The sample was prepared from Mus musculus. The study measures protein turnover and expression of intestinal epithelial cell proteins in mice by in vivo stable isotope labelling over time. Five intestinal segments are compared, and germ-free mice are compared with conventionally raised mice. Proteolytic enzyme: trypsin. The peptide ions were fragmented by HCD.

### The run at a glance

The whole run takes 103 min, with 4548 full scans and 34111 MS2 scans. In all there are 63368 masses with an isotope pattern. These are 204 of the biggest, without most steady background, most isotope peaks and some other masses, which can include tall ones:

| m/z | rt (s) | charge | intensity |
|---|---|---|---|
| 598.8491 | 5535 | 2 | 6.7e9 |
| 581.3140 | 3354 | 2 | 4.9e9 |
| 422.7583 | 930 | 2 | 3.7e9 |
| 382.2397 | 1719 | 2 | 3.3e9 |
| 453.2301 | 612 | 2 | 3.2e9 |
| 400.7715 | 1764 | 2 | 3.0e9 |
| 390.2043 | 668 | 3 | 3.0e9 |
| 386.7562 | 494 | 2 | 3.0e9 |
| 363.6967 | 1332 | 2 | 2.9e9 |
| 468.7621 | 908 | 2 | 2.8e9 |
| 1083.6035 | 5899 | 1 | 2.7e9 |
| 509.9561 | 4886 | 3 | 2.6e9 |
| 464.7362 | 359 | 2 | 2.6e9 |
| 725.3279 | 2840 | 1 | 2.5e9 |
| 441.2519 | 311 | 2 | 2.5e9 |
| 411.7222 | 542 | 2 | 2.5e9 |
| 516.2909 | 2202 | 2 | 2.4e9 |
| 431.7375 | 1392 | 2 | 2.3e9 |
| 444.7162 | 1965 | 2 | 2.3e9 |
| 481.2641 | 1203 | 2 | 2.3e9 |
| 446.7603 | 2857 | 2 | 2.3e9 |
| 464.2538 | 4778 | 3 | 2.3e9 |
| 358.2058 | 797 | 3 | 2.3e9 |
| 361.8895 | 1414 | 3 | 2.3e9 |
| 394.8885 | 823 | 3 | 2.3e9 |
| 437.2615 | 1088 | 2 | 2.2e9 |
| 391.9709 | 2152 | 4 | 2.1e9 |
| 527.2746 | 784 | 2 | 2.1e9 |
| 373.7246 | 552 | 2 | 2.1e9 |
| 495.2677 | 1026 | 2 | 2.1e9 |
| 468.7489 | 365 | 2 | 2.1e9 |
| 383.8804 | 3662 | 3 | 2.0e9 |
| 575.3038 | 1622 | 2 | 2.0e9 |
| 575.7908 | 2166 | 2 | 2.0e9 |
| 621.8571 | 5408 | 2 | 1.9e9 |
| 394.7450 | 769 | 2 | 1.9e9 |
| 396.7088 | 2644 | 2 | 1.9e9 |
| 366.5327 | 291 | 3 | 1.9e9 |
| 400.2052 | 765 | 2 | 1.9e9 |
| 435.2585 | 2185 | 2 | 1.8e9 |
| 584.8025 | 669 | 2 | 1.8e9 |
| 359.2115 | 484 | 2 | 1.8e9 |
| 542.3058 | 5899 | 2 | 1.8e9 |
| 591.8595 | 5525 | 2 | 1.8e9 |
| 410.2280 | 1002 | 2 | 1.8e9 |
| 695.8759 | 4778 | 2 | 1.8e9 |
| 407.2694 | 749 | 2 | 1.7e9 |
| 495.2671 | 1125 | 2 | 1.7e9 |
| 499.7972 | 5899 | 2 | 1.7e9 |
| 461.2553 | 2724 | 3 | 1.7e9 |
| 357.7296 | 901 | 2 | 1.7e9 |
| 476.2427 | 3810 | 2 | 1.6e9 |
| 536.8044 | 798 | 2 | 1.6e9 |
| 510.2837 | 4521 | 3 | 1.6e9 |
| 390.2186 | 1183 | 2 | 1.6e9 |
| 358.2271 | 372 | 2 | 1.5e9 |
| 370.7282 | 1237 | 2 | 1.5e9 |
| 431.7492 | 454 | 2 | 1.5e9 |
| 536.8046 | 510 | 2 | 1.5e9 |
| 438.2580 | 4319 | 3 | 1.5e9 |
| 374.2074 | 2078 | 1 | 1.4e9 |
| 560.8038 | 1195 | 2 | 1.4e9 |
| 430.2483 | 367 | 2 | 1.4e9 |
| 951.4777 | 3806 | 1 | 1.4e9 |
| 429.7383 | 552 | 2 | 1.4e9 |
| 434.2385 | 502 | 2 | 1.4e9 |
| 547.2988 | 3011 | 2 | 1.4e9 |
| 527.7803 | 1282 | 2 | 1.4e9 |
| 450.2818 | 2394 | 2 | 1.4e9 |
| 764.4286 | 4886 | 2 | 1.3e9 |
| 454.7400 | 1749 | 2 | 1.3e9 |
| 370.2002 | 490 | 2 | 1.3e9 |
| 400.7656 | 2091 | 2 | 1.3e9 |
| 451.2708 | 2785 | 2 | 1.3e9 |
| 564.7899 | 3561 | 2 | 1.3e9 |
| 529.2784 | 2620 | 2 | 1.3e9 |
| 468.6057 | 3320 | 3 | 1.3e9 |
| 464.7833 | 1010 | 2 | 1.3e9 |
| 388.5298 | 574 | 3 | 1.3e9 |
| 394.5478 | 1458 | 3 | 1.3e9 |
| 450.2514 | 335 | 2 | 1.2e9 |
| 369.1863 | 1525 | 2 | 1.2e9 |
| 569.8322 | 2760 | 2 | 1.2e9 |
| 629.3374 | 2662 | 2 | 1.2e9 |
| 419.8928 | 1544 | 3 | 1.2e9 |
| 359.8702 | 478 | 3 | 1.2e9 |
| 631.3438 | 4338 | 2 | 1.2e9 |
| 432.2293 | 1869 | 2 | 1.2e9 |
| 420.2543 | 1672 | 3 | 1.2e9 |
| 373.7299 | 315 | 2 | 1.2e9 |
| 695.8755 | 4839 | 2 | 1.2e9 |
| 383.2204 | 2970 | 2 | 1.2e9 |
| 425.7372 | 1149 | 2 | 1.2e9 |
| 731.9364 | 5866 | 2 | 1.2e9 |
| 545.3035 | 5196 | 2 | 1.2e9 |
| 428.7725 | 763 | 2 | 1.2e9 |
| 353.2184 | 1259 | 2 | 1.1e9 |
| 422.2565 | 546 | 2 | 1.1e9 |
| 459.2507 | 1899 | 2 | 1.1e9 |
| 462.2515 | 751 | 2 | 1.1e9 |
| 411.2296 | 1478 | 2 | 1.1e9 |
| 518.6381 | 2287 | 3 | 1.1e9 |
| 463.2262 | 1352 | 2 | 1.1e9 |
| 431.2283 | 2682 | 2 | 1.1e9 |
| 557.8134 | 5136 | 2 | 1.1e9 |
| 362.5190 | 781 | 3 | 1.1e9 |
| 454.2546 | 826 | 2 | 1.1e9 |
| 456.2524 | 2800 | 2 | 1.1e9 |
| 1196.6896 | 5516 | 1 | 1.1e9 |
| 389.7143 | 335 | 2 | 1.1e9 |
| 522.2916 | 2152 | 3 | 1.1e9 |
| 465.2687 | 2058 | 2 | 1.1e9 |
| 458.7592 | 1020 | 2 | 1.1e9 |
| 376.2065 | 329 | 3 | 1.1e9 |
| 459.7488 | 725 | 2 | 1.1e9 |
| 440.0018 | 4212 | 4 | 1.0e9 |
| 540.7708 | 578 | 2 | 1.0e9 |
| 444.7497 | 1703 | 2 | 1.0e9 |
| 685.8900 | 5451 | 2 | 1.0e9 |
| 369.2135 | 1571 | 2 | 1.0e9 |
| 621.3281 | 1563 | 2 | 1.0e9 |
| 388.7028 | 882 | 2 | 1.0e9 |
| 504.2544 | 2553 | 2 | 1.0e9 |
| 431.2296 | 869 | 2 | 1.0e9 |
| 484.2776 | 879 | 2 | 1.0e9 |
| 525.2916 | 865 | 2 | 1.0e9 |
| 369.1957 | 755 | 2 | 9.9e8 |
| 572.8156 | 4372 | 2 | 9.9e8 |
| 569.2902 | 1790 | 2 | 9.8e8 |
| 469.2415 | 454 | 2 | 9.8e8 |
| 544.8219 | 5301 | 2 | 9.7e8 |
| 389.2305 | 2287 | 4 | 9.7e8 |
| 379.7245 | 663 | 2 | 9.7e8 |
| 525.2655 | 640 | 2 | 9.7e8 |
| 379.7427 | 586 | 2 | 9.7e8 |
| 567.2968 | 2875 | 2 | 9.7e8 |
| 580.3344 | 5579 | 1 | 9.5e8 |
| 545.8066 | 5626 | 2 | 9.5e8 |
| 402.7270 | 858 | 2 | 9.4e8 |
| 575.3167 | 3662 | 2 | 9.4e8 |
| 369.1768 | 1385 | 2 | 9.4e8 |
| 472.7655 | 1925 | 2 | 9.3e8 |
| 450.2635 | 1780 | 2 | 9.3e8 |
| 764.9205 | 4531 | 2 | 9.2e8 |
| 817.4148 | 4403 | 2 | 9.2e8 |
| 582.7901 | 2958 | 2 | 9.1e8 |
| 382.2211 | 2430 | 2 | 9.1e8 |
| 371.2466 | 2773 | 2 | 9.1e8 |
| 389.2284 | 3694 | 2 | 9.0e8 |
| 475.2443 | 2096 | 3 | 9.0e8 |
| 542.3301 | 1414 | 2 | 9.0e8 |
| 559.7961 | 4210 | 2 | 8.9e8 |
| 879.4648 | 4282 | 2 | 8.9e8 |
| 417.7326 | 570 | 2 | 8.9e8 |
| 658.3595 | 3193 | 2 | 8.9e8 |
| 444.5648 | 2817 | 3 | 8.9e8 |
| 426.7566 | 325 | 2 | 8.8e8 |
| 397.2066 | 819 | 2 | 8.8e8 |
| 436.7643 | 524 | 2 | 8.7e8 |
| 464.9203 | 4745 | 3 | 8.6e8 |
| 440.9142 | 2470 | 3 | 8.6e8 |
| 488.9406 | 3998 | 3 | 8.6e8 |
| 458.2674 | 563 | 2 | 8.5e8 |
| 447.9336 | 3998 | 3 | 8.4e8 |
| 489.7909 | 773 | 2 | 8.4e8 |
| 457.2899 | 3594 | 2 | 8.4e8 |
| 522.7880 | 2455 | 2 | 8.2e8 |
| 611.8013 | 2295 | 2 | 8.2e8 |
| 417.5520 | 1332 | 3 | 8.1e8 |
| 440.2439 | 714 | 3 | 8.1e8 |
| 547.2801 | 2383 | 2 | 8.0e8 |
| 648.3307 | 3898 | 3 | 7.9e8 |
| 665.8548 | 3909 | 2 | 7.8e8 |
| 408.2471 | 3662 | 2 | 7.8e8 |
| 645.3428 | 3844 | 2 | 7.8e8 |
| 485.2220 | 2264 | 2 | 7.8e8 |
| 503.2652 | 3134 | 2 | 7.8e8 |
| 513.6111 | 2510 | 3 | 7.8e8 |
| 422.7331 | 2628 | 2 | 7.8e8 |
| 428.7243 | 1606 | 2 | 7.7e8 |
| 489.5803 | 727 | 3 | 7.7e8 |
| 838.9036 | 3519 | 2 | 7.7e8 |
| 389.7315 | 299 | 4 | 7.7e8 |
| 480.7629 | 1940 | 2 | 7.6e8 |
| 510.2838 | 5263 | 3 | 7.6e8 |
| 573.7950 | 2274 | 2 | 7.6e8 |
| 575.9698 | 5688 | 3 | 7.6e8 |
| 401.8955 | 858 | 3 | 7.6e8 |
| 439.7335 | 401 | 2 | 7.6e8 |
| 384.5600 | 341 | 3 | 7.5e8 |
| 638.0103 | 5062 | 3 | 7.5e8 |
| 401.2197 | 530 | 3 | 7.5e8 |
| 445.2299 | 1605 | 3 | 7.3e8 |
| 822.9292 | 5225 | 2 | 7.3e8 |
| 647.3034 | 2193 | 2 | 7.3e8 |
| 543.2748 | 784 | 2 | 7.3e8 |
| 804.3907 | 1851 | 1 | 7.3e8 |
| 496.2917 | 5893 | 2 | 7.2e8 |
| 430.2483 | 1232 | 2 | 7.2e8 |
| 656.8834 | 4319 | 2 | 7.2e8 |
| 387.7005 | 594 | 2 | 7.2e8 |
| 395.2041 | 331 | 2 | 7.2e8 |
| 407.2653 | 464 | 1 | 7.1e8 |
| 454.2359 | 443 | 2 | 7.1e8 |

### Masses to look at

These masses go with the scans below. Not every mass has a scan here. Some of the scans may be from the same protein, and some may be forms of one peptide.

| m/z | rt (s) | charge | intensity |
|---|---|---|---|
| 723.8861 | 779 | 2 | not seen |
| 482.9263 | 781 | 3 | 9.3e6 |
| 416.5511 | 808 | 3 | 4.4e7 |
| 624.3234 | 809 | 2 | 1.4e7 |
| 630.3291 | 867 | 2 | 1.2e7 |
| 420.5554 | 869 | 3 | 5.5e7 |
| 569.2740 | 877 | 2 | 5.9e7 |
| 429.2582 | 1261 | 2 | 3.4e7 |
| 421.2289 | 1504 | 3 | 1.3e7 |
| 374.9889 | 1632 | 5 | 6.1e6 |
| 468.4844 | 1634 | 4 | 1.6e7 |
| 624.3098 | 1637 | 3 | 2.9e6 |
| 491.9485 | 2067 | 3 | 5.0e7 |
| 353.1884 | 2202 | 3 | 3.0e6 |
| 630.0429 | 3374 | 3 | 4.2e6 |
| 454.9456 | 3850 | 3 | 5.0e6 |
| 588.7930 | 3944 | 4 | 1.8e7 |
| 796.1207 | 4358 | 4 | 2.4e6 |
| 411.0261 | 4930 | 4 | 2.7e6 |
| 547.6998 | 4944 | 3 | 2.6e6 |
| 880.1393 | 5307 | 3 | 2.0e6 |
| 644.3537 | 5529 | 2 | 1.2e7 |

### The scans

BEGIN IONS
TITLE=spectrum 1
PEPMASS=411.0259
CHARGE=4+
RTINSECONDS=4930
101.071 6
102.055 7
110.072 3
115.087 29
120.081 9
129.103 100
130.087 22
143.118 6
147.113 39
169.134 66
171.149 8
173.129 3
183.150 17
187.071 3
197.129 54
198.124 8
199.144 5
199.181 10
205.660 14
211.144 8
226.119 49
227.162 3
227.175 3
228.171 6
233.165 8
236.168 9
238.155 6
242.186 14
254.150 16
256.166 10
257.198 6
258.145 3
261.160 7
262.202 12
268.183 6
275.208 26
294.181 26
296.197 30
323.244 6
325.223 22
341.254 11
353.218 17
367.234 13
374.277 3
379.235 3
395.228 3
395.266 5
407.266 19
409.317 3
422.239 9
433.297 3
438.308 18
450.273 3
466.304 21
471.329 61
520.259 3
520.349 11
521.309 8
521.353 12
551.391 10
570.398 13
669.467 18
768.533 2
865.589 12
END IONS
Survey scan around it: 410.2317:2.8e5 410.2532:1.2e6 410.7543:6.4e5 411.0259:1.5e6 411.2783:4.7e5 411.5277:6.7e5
Proposed sequence: IKVPIPQPVVVPVKK
Posterior probability: 0.99
Protein: MKIAA0044 protein (Ppp2r5c, Q6ZQK4)
Fragment ions: immonium Q (101.071), y1-H2O (129.103), y1-NH3 (130.087), y1 (147.113), b4-NH3^2 (211.144), y4^2 (236.168), b2 (242.186), y2-H2O (257.198), y2 (275.208), PVV internal (296.197), b3-H2O (323.244), KVP internal (325.223), b3 (341.254), y3 (374.277), PVVV internal (395.266), VPIP internal (407.266), PQPV internal (422.239), y8^2 (433.297), b4 (438.308), y4 (471.329), PQPVV internal (521.309), b5 (551.391), y5 (570.398), y6 (669.467), y7 (768.533), y8 (865.589)

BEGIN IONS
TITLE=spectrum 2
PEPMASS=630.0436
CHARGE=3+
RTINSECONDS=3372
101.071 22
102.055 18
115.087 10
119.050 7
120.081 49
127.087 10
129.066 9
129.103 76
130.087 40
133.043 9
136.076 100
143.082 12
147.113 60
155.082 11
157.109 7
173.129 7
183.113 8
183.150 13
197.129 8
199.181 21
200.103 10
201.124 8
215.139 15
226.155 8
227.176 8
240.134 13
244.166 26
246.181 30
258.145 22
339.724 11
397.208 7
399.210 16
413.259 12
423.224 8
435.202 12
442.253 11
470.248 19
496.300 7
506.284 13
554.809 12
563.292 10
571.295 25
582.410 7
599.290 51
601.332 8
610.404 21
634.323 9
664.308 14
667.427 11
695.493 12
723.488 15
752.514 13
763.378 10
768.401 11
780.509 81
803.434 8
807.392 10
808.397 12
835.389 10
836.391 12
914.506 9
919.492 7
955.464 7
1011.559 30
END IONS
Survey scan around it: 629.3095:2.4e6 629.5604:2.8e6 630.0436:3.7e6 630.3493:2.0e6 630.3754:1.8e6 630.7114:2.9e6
Proposed sequence: GIRAVLLGPPGAGKGTQAPK
Posterior probability: 0.90
Protein: Adenylate kinase 2, mitochondrial (Ak2, Q9WTP6)
Fragment ions: immonium Q (101.071), y1-H2O (129.103), y1-NH3 (130.087), y1 (147.113), y2-H2O (226.155), y2 (244.166), y11^2 (506.284), y12^2 (554.809), a6 (582.410), y6 (601.332), b6 (610.404), a7 (695.493), b7 (723.488), a8 (752.514), b8 (780.509), y10 (914.506), y11 (1011.559)

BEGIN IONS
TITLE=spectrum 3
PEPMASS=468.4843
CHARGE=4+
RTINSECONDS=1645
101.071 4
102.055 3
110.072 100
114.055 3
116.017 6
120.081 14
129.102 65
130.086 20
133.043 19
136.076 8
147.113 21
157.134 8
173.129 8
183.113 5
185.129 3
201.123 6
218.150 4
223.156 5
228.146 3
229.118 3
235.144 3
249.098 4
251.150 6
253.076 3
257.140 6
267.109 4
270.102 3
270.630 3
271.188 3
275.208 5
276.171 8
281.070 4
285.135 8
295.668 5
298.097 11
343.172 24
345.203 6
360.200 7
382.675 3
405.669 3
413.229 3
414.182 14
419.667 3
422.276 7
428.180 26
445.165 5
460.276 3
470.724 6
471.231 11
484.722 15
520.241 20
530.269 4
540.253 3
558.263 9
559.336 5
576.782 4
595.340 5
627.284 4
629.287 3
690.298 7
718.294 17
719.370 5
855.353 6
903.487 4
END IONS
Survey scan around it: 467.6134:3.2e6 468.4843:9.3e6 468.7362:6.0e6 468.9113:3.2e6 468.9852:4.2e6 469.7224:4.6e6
Proposed sequence: RADQSC(cam)HLAIC(cam)HFKK
Posterior probability: 0.99
Protein: Interferon induced protein with tetratricopeptide repeats 1B like 2 (Ifit1bl2, Q3U687)
Fragment ions: immonium Q (101.071), immonium H (110.072), immonium F (120.081), y1-H2O (129.102), y1-NH3 (130.086), immonium C(cam) (133.043), y1 (147.113), LA-CO internal (157.134), LA internal (185.129), HL-CO internal (223.156), b2 (228.146), HL internal (251.150), HF-CO internal (257.140), C(cam)H-CO internal (270.102), b5-H2O^2 (270.630), y2 (275.208), FK internal (276.171), HF internal (285.135), C(cam)H internal (298.097), b3 (343.172), HFK internal (413.229), b7-NH3^2 (419.667), y3 (422.276), b7^2 (428.180), C(cam)HF internal (445.165), b4 (471.231), b8^2 (484.722), b9^2 (520.241), a5 (530.269), b5-H2O (540.253), b5 (558.263), y4 (559.336), b10^2 (576.782), a6 (690.298), b6 (718.294), y5 (719.370), b7 (855.353), y7 (903.487)

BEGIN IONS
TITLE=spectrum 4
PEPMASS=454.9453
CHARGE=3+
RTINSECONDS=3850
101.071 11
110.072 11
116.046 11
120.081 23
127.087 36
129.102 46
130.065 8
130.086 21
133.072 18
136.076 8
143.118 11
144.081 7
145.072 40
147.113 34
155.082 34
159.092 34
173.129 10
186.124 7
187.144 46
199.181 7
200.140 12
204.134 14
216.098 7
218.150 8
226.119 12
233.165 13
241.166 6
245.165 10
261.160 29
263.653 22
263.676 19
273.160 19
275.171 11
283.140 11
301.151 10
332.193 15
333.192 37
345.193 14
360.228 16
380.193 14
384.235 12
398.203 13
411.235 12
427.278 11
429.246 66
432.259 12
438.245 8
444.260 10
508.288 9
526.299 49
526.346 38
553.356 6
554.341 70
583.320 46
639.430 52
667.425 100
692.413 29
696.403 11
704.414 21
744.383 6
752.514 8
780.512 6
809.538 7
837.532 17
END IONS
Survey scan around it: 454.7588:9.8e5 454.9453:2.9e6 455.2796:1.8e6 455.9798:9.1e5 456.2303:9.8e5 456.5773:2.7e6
Proposed sequence: (cam)-GIRAVLLGPPGAGK
Posterior probability: 0.65
Protein: Adenylate kinase 2, mitochondrial (Ak2, Q9WTP6), if the peptide is right
Fragment ions: y1-H2O (129.102), y1-NH3 (130.086), y1 (147.113), y2-H2O (186.124), a2 (200.140), y2 (204.134), PGA internal (226.119), y6^2 (263.653), y3 (275.171), PGAG internal (283.140), y4 (332.193), PPGAG internal (380.193), b3 (384.235), y5 (429.246), b4-NH3 (438.245), y6 (526.299), a5 (526.346), b5 (554.341), y7 (583.320), a6 (639.430), b6 (667.425), y8 (696.403), a7 (752.514), b7 (780.512), a8 (809.538), b8 (837.532)

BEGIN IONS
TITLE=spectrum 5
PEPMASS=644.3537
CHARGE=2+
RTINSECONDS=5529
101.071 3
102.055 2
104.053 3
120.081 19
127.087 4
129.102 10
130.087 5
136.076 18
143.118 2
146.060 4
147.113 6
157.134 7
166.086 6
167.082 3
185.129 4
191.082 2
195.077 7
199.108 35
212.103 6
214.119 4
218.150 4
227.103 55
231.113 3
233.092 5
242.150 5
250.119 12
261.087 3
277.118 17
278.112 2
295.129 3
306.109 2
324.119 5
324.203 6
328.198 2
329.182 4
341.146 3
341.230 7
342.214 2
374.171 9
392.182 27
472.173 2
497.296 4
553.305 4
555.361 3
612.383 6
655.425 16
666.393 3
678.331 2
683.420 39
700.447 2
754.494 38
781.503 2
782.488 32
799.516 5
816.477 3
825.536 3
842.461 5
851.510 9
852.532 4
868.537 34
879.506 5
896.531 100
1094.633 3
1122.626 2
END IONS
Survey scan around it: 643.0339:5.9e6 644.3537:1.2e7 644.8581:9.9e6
Proposed sequence: ALRLTGAVNPEF
Posterior probability: 0.99
Protein: Interferon induced protein with tetratricopeptide repeats 1B like 2 (Ifit1bl2, Q3U687)
Fragment ions: immonium E (102.055), immonium F (120.081), a2 (157.134), y1 (166.086), b2 (185.129), PE-CO internal (199.108), NP internal (212.103), VN internal (214.119), PE internal (227.103), y2-H2O (277.118), y2 (295.129), b3-NH3 (324.203), TGAV internal (329.182), NPE internal (341.146), b3 (341.230), b7^2 (342.214), y3-H2O (374.171), y3 (392.182), b10^2 (497.296), b11-NH3^2 (553.305), b5 (555.361), b6 (612.383), a7 (655.425), b7-NH3 (666.393), b7 (683.420), a8 (754.494), b8 (782.488), a9 (868.537), b9-NH3 (879.506), b9 (896.531), a11 (1094.633), b11 (1122.626)

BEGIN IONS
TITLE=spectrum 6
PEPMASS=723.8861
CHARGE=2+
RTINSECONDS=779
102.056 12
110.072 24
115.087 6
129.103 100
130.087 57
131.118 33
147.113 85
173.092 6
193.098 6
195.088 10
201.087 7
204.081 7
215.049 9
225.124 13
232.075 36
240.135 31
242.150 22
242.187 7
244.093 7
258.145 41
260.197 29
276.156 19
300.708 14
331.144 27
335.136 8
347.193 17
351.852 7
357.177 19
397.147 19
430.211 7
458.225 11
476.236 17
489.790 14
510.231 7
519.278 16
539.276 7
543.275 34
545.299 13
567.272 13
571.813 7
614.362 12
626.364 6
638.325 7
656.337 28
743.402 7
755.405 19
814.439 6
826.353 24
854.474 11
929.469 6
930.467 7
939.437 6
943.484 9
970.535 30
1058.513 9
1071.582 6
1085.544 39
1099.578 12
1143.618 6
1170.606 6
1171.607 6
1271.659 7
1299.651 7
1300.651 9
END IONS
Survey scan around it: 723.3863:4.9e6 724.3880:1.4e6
Proposed sequence: LQDLRKTDEAEK as its M+1 isotope
Posterior probability: 0.99
Protein: Interferon induced protein with tetratricopeptide repeats 1B like 2 (Ifit1bl2, Q3U687)
Fragment ions: immonium E (102.056), y1-H2O (129.103), y1-NH3 (130.087), y1 (147.113), b2-NH3 (225.124), b2 (242.150), y2-H2O (258.145), y2 (276.156), y3 (347.193), b3 (357.177), y4-H2O (458.225), y4 (476.236), y9^2 (545.299), b5 (626.364), b8 (970.535), y9-H2O (1071.582), b9 (1099.578), b10 (1170.606), b10 M+1 (1171.607), a11 (1271.659), b11 (1299.651), b11 M+1 (1300.651)

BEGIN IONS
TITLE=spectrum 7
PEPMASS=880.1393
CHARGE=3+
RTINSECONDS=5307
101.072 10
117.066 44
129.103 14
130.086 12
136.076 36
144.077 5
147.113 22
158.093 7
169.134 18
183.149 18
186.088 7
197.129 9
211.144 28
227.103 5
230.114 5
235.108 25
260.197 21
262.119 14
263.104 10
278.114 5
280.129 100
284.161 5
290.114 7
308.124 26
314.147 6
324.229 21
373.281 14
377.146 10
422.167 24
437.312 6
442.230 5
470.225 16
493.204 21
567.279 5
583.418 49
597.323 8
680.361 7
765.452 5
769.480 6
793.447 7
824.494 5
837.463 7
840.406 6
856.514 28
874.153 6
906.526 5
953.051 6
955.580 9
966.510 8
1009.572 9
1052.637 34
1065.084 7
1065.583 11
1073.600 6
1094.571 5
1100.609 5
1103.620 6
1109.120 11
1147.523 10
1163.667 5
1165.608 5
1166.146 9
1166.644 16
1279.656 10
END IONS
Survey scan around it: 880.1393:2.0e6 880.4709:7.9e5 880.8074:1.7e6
Proposed sequence: (cam)-SYNAQNQQRPLTQPVSGEPLLLK
Posterior probability: 0.75
Protein: Cell surface A33 antigen (Gpa33, Q9JKA5), if the peptide is right
Fragment ions: immonium Q (101.072), a1 (117.066), y1-H2O (129.103), y1-NH3 (130.086), immonium Y (136.076), y1 (147.113), NA-CO internal (158.093), PV-CO internal (169.134), PL-CO internal (183.149), NA internal (186.088), PV internal (197.129), PL internal (211.144), EP internal (227.103), TQ internal (230.114), y2 (260.197), YN internal (278.114), a2 (280.129), PVS internal (284.161), b2-H2O (290.114), b2 (308.124), NAQ internal (314.147), PLL internal (324.229), y3 (373.281), b3 (422.167), PLLL internal (437.312), PVSGE internal (470.225), b4 (493.204), PVSGEP internal (567.279), y5 (583.418), y7 (769.480), y15^2 (824.494), y8 (856.514), y9 (955.580), y18^2 (1009.572), y10 (1052.637), y19-NH3^2 (1065.084), y19-NH3^2 M+1 (1065.583), y19^2 (1073.600), y20-NH3^2 (1100.609), y20^2 (1109.120), b9 (1147.523), y11-NH3 (1163.667), y21^2 (1166.146), y21^2 M+1 (1166.644)

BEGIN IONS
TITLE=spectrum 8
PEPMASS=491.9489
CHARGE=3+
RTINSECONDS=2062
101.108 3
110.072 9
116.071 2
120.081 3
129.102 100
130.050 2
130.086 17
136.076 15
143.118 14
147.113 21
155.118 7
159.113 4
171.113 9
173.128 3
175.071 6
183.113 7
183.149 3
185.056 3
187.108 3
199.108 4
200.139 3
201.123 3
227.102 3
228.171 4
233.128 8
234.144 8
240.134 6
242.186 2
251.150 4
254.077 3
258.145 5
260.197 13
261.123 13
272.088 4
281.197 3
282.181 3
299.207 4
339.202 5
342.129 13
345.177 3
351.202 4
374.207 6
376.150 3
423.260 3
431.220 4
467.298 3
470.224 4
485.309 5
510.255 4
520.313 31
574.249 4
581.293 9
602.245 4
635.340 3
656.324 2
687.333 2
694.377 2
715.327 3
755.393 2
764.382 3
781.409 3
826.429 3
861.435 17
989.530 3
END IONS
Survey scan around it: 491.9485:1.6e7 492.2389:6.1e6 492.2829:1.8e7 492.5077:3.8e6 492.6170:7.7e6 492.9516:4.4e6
Proposed sequence: KAVSVKPEDPYLK
Posterior probability: 0.99
Protein: Interferon induced protein with tetratricopeptide repeats 1B like 2 (Ifit1bl2, Q3U687)
Fragment ions: a1 (101.108), y1-H2O (129.102), y1-NH3 (130.086), immonium Y (136.076), y1 (147.113), b2-NH3 (183.113), b2 (200.139), AVS-H2O internal (240.134), y2-H2O (242.186), AVS internal (258.145), y2 (260.197), b3-H2O (281.197), b3-NH3 (282.181), b3 (299.207), PED internal (342.129), PYL internal (374.207), DPY internal (376.150), y3 (423.260), y7^2 (431.220), b5-H2O (467.298), KPED internal (470.224), b5 (485.309), y4 (520.313), PEDPY internal (602.245), y5 (635.340), PEDPYL internal (715.327), y6 (764.382), y7 (861.435), y8 (989.530)

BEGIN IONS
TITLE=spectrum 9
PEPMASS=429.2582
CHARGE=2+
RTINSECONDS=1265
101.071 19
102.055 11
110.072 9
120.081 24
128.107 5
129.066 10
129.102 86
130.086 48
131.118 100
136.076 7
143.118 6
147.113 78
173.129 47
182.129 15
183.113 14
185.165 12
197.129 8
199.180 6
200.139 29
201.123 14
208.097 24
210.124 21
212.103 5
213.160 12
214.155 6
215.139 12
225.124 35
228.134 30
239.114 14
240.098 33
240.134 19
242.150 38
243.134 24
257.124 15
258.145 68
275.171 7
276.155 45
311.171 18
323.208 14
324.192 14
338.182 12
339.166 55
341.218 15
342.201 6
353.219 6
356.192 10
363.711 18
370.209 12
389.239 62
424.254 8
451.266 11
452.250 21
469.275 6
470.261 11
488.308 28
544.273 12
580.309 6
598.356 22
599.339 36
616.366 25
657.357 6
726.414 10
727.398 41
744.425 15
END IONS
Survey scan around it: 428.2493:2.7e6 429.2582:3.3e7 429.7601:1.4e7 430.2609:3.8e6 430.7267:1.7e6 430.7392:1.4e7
Proposed sequence: LQQVLEK
Posterior probability: 0.90
Fragment ions: immonium Q (101.071), immonium E (102.055), y1-H2O (129.102), y1-NH3 (130.086), y1 (147.113), VL-CO internal (185.165), QV-CO internal (200.139), VL internal (213.160), a2 (214.155), LE-CO internal (215.139), b2-NH3 (225.124), QV internal (228.134), b2 (242.150), LE internal (243.134), QQ internal (257.124), y2-H2O (258.145), y2 (276.155), VLE-H2O internal (324.192), QVL internal (341.218), VLE internal (342.201), QQV internal (356.192), y6-H2O^2 (363.711), b3 (370.209), y3 (389.239), b4-H2O (451.266), b4-NH3 (452.250), b4 (469.275), QVLE internal (470.261), y4 (488.308), y5-H2O (598.356), y5-NH3 (599.339), y5 (616.366), y6-H2O (726.414), y6-NH3 (727.398), y6 (744.425)

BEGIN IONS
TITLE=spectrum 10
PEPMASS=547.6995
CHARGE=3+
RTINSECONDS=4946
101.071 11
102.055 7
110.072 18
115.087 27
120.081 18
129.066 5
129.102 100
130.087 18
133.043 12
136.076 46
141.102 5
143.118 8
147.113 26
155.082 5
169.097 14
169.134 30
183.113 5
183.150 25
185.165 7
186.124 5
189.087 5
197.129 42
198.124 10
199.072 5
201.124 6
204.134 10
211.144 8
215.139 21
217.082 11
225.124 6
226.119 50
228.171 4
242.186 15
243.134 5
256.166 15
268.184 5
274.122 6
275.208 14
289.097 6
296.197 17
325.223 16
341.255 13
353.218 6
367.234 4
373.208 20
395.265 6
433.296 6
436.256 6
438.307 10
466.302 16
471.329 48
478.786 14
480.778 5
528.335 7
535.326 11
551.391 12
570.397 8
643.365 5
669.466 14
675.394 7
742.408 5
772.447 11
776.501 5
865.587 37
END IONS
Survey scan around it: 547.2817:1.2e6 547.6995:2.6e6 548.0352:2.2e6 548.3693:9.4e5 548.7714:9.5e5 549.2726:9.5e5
The same neutral mass as scan 1, at another charge and at about the same time. Shared peaks include that scan's b5, y1, y2, y4, y5, y6, y8 and y8^2.
Proposed sequence: IKVPIPQPVVVPVKK
Posterior probability: 0.99
Protein: MKIAA0044 protein (Ppp2r5c, Q6ZQK4)
Fragment ions: immonium Q (101.071), y1-H2O (129.102), y1-NH3 (130.087), y1 (147.113), b4-NH3^2 (211.144), b2 (242.186), y2 (275.208), PVV internal (296.197), KVP internal (325.223), b3 (341.255), PVVV internal (395.265), y8^2 (433.296), PIPQ internal (436.256), b4 (438.307), y4 (471.329), b5 (551.391), y5 (570.397), y6 (669.466), b7 (776.501), y8 (865.587)

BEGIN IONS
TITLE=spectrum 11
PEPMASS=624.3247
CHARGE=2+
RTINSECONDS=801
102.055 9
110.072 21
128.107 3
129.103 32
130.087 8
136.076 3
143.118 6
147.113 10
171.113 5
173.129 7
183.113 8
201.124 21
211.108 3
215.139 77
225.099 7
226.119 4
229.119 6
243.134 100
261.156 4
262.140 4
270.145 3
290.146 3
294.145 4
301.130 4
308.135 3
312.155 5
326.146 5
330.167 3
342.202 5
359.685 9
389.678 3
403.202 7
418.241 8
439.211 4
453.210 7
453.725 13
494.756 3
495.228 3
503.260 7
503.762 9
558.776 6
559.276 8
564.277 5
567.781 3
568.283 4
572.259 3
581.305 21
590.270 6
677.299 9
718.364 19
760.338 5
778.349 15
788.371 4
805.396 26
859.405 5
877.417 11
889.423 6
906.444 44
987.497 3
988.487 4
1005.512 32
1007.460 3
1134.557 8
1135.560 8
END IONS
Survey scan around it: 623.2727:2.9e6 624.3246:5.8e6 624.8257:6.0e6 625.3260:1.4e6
Proposed sequence: IEVTSHYRDK
Posterior probability: 0.99
Protein: Interferon induced protein with tetratricopeptide repeats 1B like 2 (Ifit1bl2, Q3U687)
Fragment ions: immonium E (102.055), immonium H (110.072), y1-H2O (129.103), y1-NH3 (130.087), immonium Y (136.076), y1 (147.113), VT-CO internal (173.129), VT-H2O internal (183.113), VT internal (201.124), EV-H2O internal (211.108), a2 (215.139), SH internal (225.099), EV internal (229.119), b2 (243.134), y2 (262.140), HY internal (301.130), TSH-H2O internal (308.135), EVT-H2O internal (312.155), TSH internal (326.146), EVT internal (330.167), b3 (342.202), y5^2 (359.685), y6^2 (403.202), y3 (418.241), y7^2 (453.725), y8^2 (503.260), y9-H2O^2 (558.776), y4-NH3 (564.277), y9^2 (567.781), y9^2 M+1 (568.283), HYRD internal (572.259), y4 (581.305), y5 (718.364), y6-NH3 (788.371), y6 (805.396), y7-NH3 (889.423), y7 (906.444), y8-H2O (987.497), y8-NH3 (988.487), y8 (1005.512), y9 (1134.557), y9 M+1 (1135.560)

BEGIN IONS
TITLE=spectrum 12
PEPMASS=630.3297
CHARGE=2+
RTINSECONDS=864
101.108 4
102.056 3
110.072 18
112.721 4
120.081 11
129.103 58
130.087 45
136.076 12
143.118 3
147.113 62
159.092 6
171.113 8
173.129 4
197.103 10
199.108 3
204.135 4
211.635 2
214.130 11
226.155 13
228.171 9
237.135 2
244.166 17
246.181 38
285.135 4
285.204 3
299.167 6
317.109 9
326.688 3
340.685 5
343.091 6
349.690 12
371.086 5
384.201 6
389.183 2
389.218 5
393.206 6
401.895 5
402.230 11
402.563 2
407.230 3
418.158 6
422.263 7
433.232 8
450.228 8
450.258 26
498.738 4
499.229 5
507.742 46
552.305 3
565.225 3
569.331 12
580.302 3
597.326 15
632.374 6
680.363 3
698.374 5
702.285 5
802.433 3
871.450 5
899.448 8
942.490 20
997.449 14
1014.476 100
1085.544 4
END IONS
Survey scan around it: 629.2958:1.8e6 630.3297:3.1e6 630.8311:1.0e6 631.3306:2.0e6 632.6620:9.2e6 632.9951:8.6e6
Proposed sequence: GRVHFTSNDVK
Posterior probability: 0.99
Protein: Coxsackievirus and adenovirus receptor homolog (Cxadr, P97792)
Fragment ions: immonium K (101.108), immonium H (110.072), immonium F (120.081), y1-H2O (129.103), y1-NH3 (130.087), y1 (147.113), b2-NH3 (197.103), b2 (214.130), y2-H2O (228.171), VH internal (237.135), y2 (246.181), HF internal (285.135), a3 (285.204), b5^2 (299.167), SND internal (317.109), b6-H2O^2 (340.685), b6^2 (349.690), b7-H2O^2 (384.201), b7^2 (393.206), TSND internal (418.158), a4 (422.263), b4-NH3 (433.232), b8^2 (450.228), b4 (450.258), b9-H2O^2 (498.738), b9-NH3^2 (499.229), b9^2 (507.742), a5 (569.331), b5-NH3 (580.302), b5 (597.326), b6-H2O (680.363), b6 (698.374), a8 (871.450), b8 (899.448), b9-NH3 (997.449), b9 (1014.476)

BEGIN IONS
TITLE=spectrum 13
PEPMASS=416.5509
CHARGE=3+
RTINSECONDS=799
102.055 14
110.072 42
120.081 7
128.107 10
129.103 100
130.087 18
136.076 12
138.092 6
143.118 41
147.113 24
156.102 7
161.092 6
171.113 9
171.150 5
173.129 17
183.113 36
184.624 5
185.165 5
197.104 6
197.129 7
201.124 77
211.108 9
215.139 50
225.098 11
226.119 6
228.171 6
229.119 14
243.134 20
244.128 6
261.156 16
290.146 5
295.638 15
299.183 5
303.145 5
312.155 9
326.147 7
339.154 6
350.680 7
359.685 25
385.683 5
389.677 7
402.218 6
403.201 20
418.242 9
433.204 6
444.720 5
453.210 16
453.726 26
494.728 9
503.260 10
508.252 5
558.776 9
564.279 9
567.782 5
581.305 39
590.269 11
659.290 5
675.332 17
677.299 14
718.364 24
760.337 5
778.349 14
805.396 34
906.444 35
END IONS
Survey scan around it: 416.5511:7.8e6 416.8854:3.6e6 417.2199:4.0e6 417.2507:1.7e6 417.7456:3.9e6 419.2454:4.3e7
Same neutral mass as scan 11, at another charge and at about the same time. The peaks in common include scan 11's y5, y5^2, y6, y6^2, y7, y7^2, y8^2 and y9^2.
Proposed sequence: IEVTSHYRDK
Posterior probability: 0.99
Protein: Interferon induced protein with tetratricopeptide repeats 1B like 2 (Ifit1bl2, Q3U687)
Fragment ions: immonium E (102.055), immonium H (110.072), y1-H2O (129.103), y1-NH3 (130.087), immonium Y (136.076), y1 (147.113), VT-CO internal (173.129), VT-H2O internal (183.113), SH-CO internal (197.104), VT internal (201.124), EV-H2O internal (211.108), a2 (215.139), SH internal (225.098), EV internal (229.119), b2 (243.134), y2-H2O (244.128), TSH internal (326.147), y5-H2O^2 (350.680), y5^2 (359.685), y6^2 (403.201), y3 (418.242), y7-H2O^2 (444.720), y7^2 (453.726), y8^2 (503.260), y9-H2O^2 (558.776), y4-NH3 (564.279), y9^2 (567.782), y4 (581.305), y5 (718.364), y6 (805.396), y7 (906.444)

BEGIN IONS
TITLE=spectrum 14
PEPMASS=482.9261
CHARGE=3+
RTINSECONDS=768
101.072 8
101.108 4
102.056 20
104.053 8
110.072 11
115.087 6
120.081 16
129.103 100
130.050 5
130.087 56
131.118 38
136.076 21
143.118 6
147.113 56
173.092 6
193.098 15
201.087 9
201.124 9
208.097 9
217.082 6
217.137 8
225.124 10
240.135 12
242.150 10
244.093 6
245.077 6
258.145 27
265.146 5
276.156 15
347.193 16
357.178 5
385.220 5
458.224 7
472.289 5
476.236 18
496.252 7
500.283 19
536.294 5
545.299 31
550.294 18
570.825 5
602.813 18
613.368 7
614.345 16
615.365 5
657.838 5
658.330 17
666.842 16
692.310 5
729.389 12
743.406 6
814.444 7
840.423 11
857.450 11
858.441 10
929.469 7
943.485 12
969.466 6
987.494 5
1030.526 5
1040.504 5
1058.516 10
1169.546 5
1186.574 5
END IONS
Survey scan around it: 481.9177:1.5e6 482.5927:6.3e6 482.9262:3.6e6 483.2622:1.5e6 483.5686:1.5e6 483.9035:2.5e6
Proposed sequence: LQDLRKTDEAEK as its M+1 isotope
Posterior probability: 0.99
Protein: Interferon induced protein with tetratricopeptide repeats 1B like 2 (Ifit1bl2, Q3U687)
Fragment ions: immonium Q (101.072), immonium K (101.108), immonium E (102.056), y1-H2O (129.103), y1-NH3 (130.087), y1 (147.113), b2-NH3 (225.124), b2 (242.150), y2-H2O (258.145), y2 (276.156), y3 (347.193), b3 (357.178), DLR internal (385.220), y4-H2O (458.224), y4 (476.236), y9-H2O^2 (536.294), y9^2 (545.299), b9^2 (550.294), y10^2 (602.813), y11-H2O^2 (657.838), y11-NH3^2 (658.330), y11^2 (666.842), y6 (692.310)

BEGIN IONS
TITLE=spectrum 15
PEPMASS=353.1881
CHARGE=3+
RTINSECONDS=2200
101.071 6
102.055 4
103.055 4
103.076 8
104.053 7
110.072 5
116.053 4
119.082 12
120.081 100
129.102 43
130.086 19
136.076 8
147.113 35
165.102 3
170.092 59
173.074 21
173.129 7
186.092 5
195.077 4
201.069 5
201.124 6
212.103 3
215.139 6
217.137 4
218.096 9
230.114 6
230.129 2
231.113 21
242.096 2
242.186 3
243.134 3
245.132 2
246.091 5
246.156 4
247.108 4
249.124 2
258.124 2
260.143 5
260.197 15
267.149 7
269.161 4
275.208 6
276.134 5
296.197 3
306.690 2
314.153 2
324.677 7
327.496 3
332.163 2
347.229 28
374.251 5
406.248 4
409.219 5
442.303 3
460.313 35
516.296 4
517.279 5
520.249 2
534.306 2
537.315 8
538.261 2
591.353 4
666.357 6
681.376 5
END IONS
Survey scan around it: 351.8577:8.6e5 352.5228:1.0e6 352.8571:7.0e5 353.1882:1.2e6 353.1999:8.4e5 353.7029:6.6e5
Proposed sequence: TQFFQMKK
Posterior probability: 0.99
Protein: Interferon induced protein with tetratricopeptide repeats 1B like 2 (Ifit1bl2, Q3U687)
Fragment ions: immonium Q (101.071), immonium M (104.053), immonium F (120.081), y1-H2O (129.102), y1-NH3 (130.086), y1 (147.113), b2-H2O (212.103), b2 (230.114), y2 (275.208), y3 (406.248), y4-H2O (516.296), y4-NH3 (517.279), y4 (534.306), y5 (681.376)

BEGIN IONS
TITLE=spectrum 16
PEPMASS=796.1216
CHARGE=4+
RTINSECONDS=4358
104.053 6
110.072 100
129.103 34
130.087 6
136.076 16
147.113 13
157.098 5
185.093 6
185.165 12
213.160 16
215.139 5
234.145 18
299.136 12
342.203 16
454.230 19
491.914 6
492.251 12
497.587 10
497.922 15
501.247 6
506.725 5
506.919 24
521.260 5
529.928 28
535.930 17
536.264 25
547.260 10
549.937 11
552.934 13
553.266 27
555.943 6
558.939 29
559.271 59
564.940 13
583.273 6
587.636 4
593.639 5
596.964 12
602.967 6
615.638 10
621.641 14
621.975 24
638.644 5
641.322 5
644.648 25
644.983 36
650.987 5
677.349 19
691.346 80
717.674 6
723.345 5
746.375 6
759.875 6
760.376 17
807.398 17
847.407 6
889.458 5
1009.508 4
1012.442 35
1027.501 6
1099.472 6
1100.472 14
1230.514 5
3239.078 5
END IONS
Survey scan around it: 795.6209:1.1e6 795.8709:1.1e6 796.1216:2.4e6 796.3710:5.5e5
Proposed sequence: SRTSTARSYIGSNHSSLGSMSPSNMEGYSK as its M+2 isotope
Posterior probability: 0.90
Protein: Coxsackievirus and adenovirus receptor homolog (Cxadr, P97792)
Fragment ions: immonium M (104.053), immonium H (110.072), y1-H2O (129.103), y1-NH3 (130.087), immonium Y (136.076), y1 (147.113), y2 (234.145), PSN internal (299.136), y4 (454.230), y9^2 (506.725), b14^3 (506.919), b15^3 (535.930), b15^3 M+1 (536.264), b16^3 (564.940), y5 (583.273), b18^3 (621.641), b18^3 M+1 (621.975), b13^2 (691.346), b21^3 (723.345), b14^2 (759.875), b14^2 M+1 (760.376), y9 (1012.442), y10 (1099.472), y10 M+1 (1100.472), y11 (1230.514)

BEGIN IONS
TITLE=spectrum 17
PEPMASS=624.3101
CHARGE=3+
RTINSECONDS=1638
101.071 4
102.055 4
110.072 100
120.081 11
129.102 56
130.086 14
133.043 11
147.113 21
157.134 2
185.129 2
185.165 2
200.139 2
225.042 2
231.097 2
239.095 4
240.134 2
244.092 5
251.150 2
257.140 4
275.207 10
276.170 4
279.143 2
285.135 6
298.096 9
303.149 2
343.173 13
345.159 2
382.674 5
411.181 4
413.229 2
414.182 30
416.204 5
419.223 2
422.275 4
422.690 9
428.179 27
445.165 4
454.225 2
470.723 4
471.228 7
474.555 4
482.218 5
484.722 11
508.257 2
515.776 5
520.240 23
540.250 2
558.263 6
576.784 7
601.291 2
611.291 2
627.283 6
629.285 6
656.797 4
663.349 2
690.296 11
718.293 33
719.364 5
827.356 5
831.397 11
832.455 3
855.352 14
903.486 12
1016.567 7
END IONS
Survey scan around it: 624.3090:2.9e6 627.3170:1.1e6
Same neutral mass as scan 3, in a different charge state and at about the same time. Recurring here: scan 3's b8^2, b9^2, b10^2, y1, y2, y3, y5 and y7.
Proposed sequence: RADQSC(cam)HLAIC(cam)HFKK
Posterior probability: 0.99
Protein: Interferon induced protein with tetratricopeptide repeats 1B like 2 (Ifit1bl2, Q3U687)
Fragment ions: immonium Q (101.071), immonium H (110.072), immonium F (120.081), y1-H2O (129.102), y1-NH3 (130.086), immonium C(cam) (133.043), y1 (147.113), LA-CO internal (157.134), LA internal (185.129), DQ internal (244.092), HL internal (251.150), HF-CO internal (257.140), y2 (275.207), FK internal (276.170), HF internal (285.135), C(cam)H internal (298.096), b3 (343.173), AIC(cam) internal (345.159), C(cam)HL internal (411.181), HFK internal (413.229), y3 (422.275), b7^2 (428.179), C(cam)HF internal (445.165), b4 (471.228), C(cam)HLA internal (482.218), b8^2 (484.722), b9^2 (520.240), b5-H2O (540.250), b5 (558.263), b10^2 (576.784), b11^2 (656.797), a6 (690.296), b6 (718.293), y5 (719.364), a7 (827.356), y6 (832.455), b7 (855.352), y7 (903.486), y8 (1016.567)

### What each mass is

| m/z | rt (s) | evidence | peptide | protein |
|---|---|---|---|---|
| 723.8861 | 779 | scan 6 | LQDLRKTDEAEK as its M+1 isotope | Ifit1bl2 |
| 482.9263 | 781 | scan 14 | LQDLRKTDEAEK as its M+1 isotope | Ifit1bl2 |
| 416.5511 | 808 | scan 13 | IEVTSHYRDK | Ifit1bl2 |
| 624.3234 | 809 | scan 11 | IEVTSHYRDK | Ifit1bl2 |
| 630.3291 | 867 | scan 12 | GRVHFTSNDVK | Cxadr |
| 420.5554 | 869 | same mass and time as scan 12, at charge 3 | GRVHFTSNDVK | Cxadr |
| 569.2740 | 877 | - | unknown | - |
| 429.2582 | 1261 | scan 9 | LQQVLEK | - |
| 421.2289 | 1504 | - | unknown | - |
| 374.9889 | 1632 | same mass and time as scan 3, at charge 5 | RADQSC(cam)HLAIC(cam)HFKK | Ifit1bl2 |
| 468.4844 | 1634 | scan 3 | RADQSC(cam)HLAIC(cam)HFKK | Ifit1bl2 |
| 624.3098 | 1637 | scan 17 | RADQSC(cam)HLAIC(cam)HFKK | Ifit1bl2 |
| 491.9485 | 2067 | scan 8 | KAVSVKPEDPYLK | Ifit1bl2 |
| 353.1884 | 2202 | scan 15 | TQFFQMKK | Ifit1bl2 |
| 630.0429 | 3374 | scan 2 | GIRAVLLGPPGAGKGTQAPK | Ak2 |
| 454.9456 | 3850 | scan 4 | (cam)-GIRAVLLGPPGAGK (uncertain) | Ak2, if the peptide is right |
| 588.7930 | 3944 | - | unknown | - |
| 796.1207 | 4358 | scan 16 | SRTSTARSYIGSNHSSLGSMSPSNMEGYSK as its M+2 isotope | Cxadr |
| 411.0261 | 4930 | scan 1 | IKVPIPQPVVVPVKK | Ppp2r5c |
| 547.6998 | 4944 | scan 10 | IKVPIPQPVVVPVKK | Ppp2r5c |
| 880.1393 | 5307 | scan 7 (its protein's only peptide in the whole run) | (cam)-SYNAQNQQRPLTQPVSGEPLLLK (uncertain) | Gpa33, if the peptide is right (rests on one peptide) |
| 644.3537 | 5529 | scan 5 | ALRLTGAVNPEF | Ifit1bl2 |

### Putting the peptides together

- Scans 3, 5, 6, 8, 11, 13, 14, 15 and 17: 6 peptides of Interferon induced protein with tetratricopeptide repeats 1B like 2 (Ifit1bl2, Q3U687). These scans cover residues 206-218, 225-236, 295-302, 311-325, 402-411 and 455-466 of its 466 residues.
- Scans 12 and 16: 2 peptides of Coxsackievirus and adenovirus receptor homolog (Cxadr, P97792). These scans cover residues 89-99 and 286-315 of its 365 residues.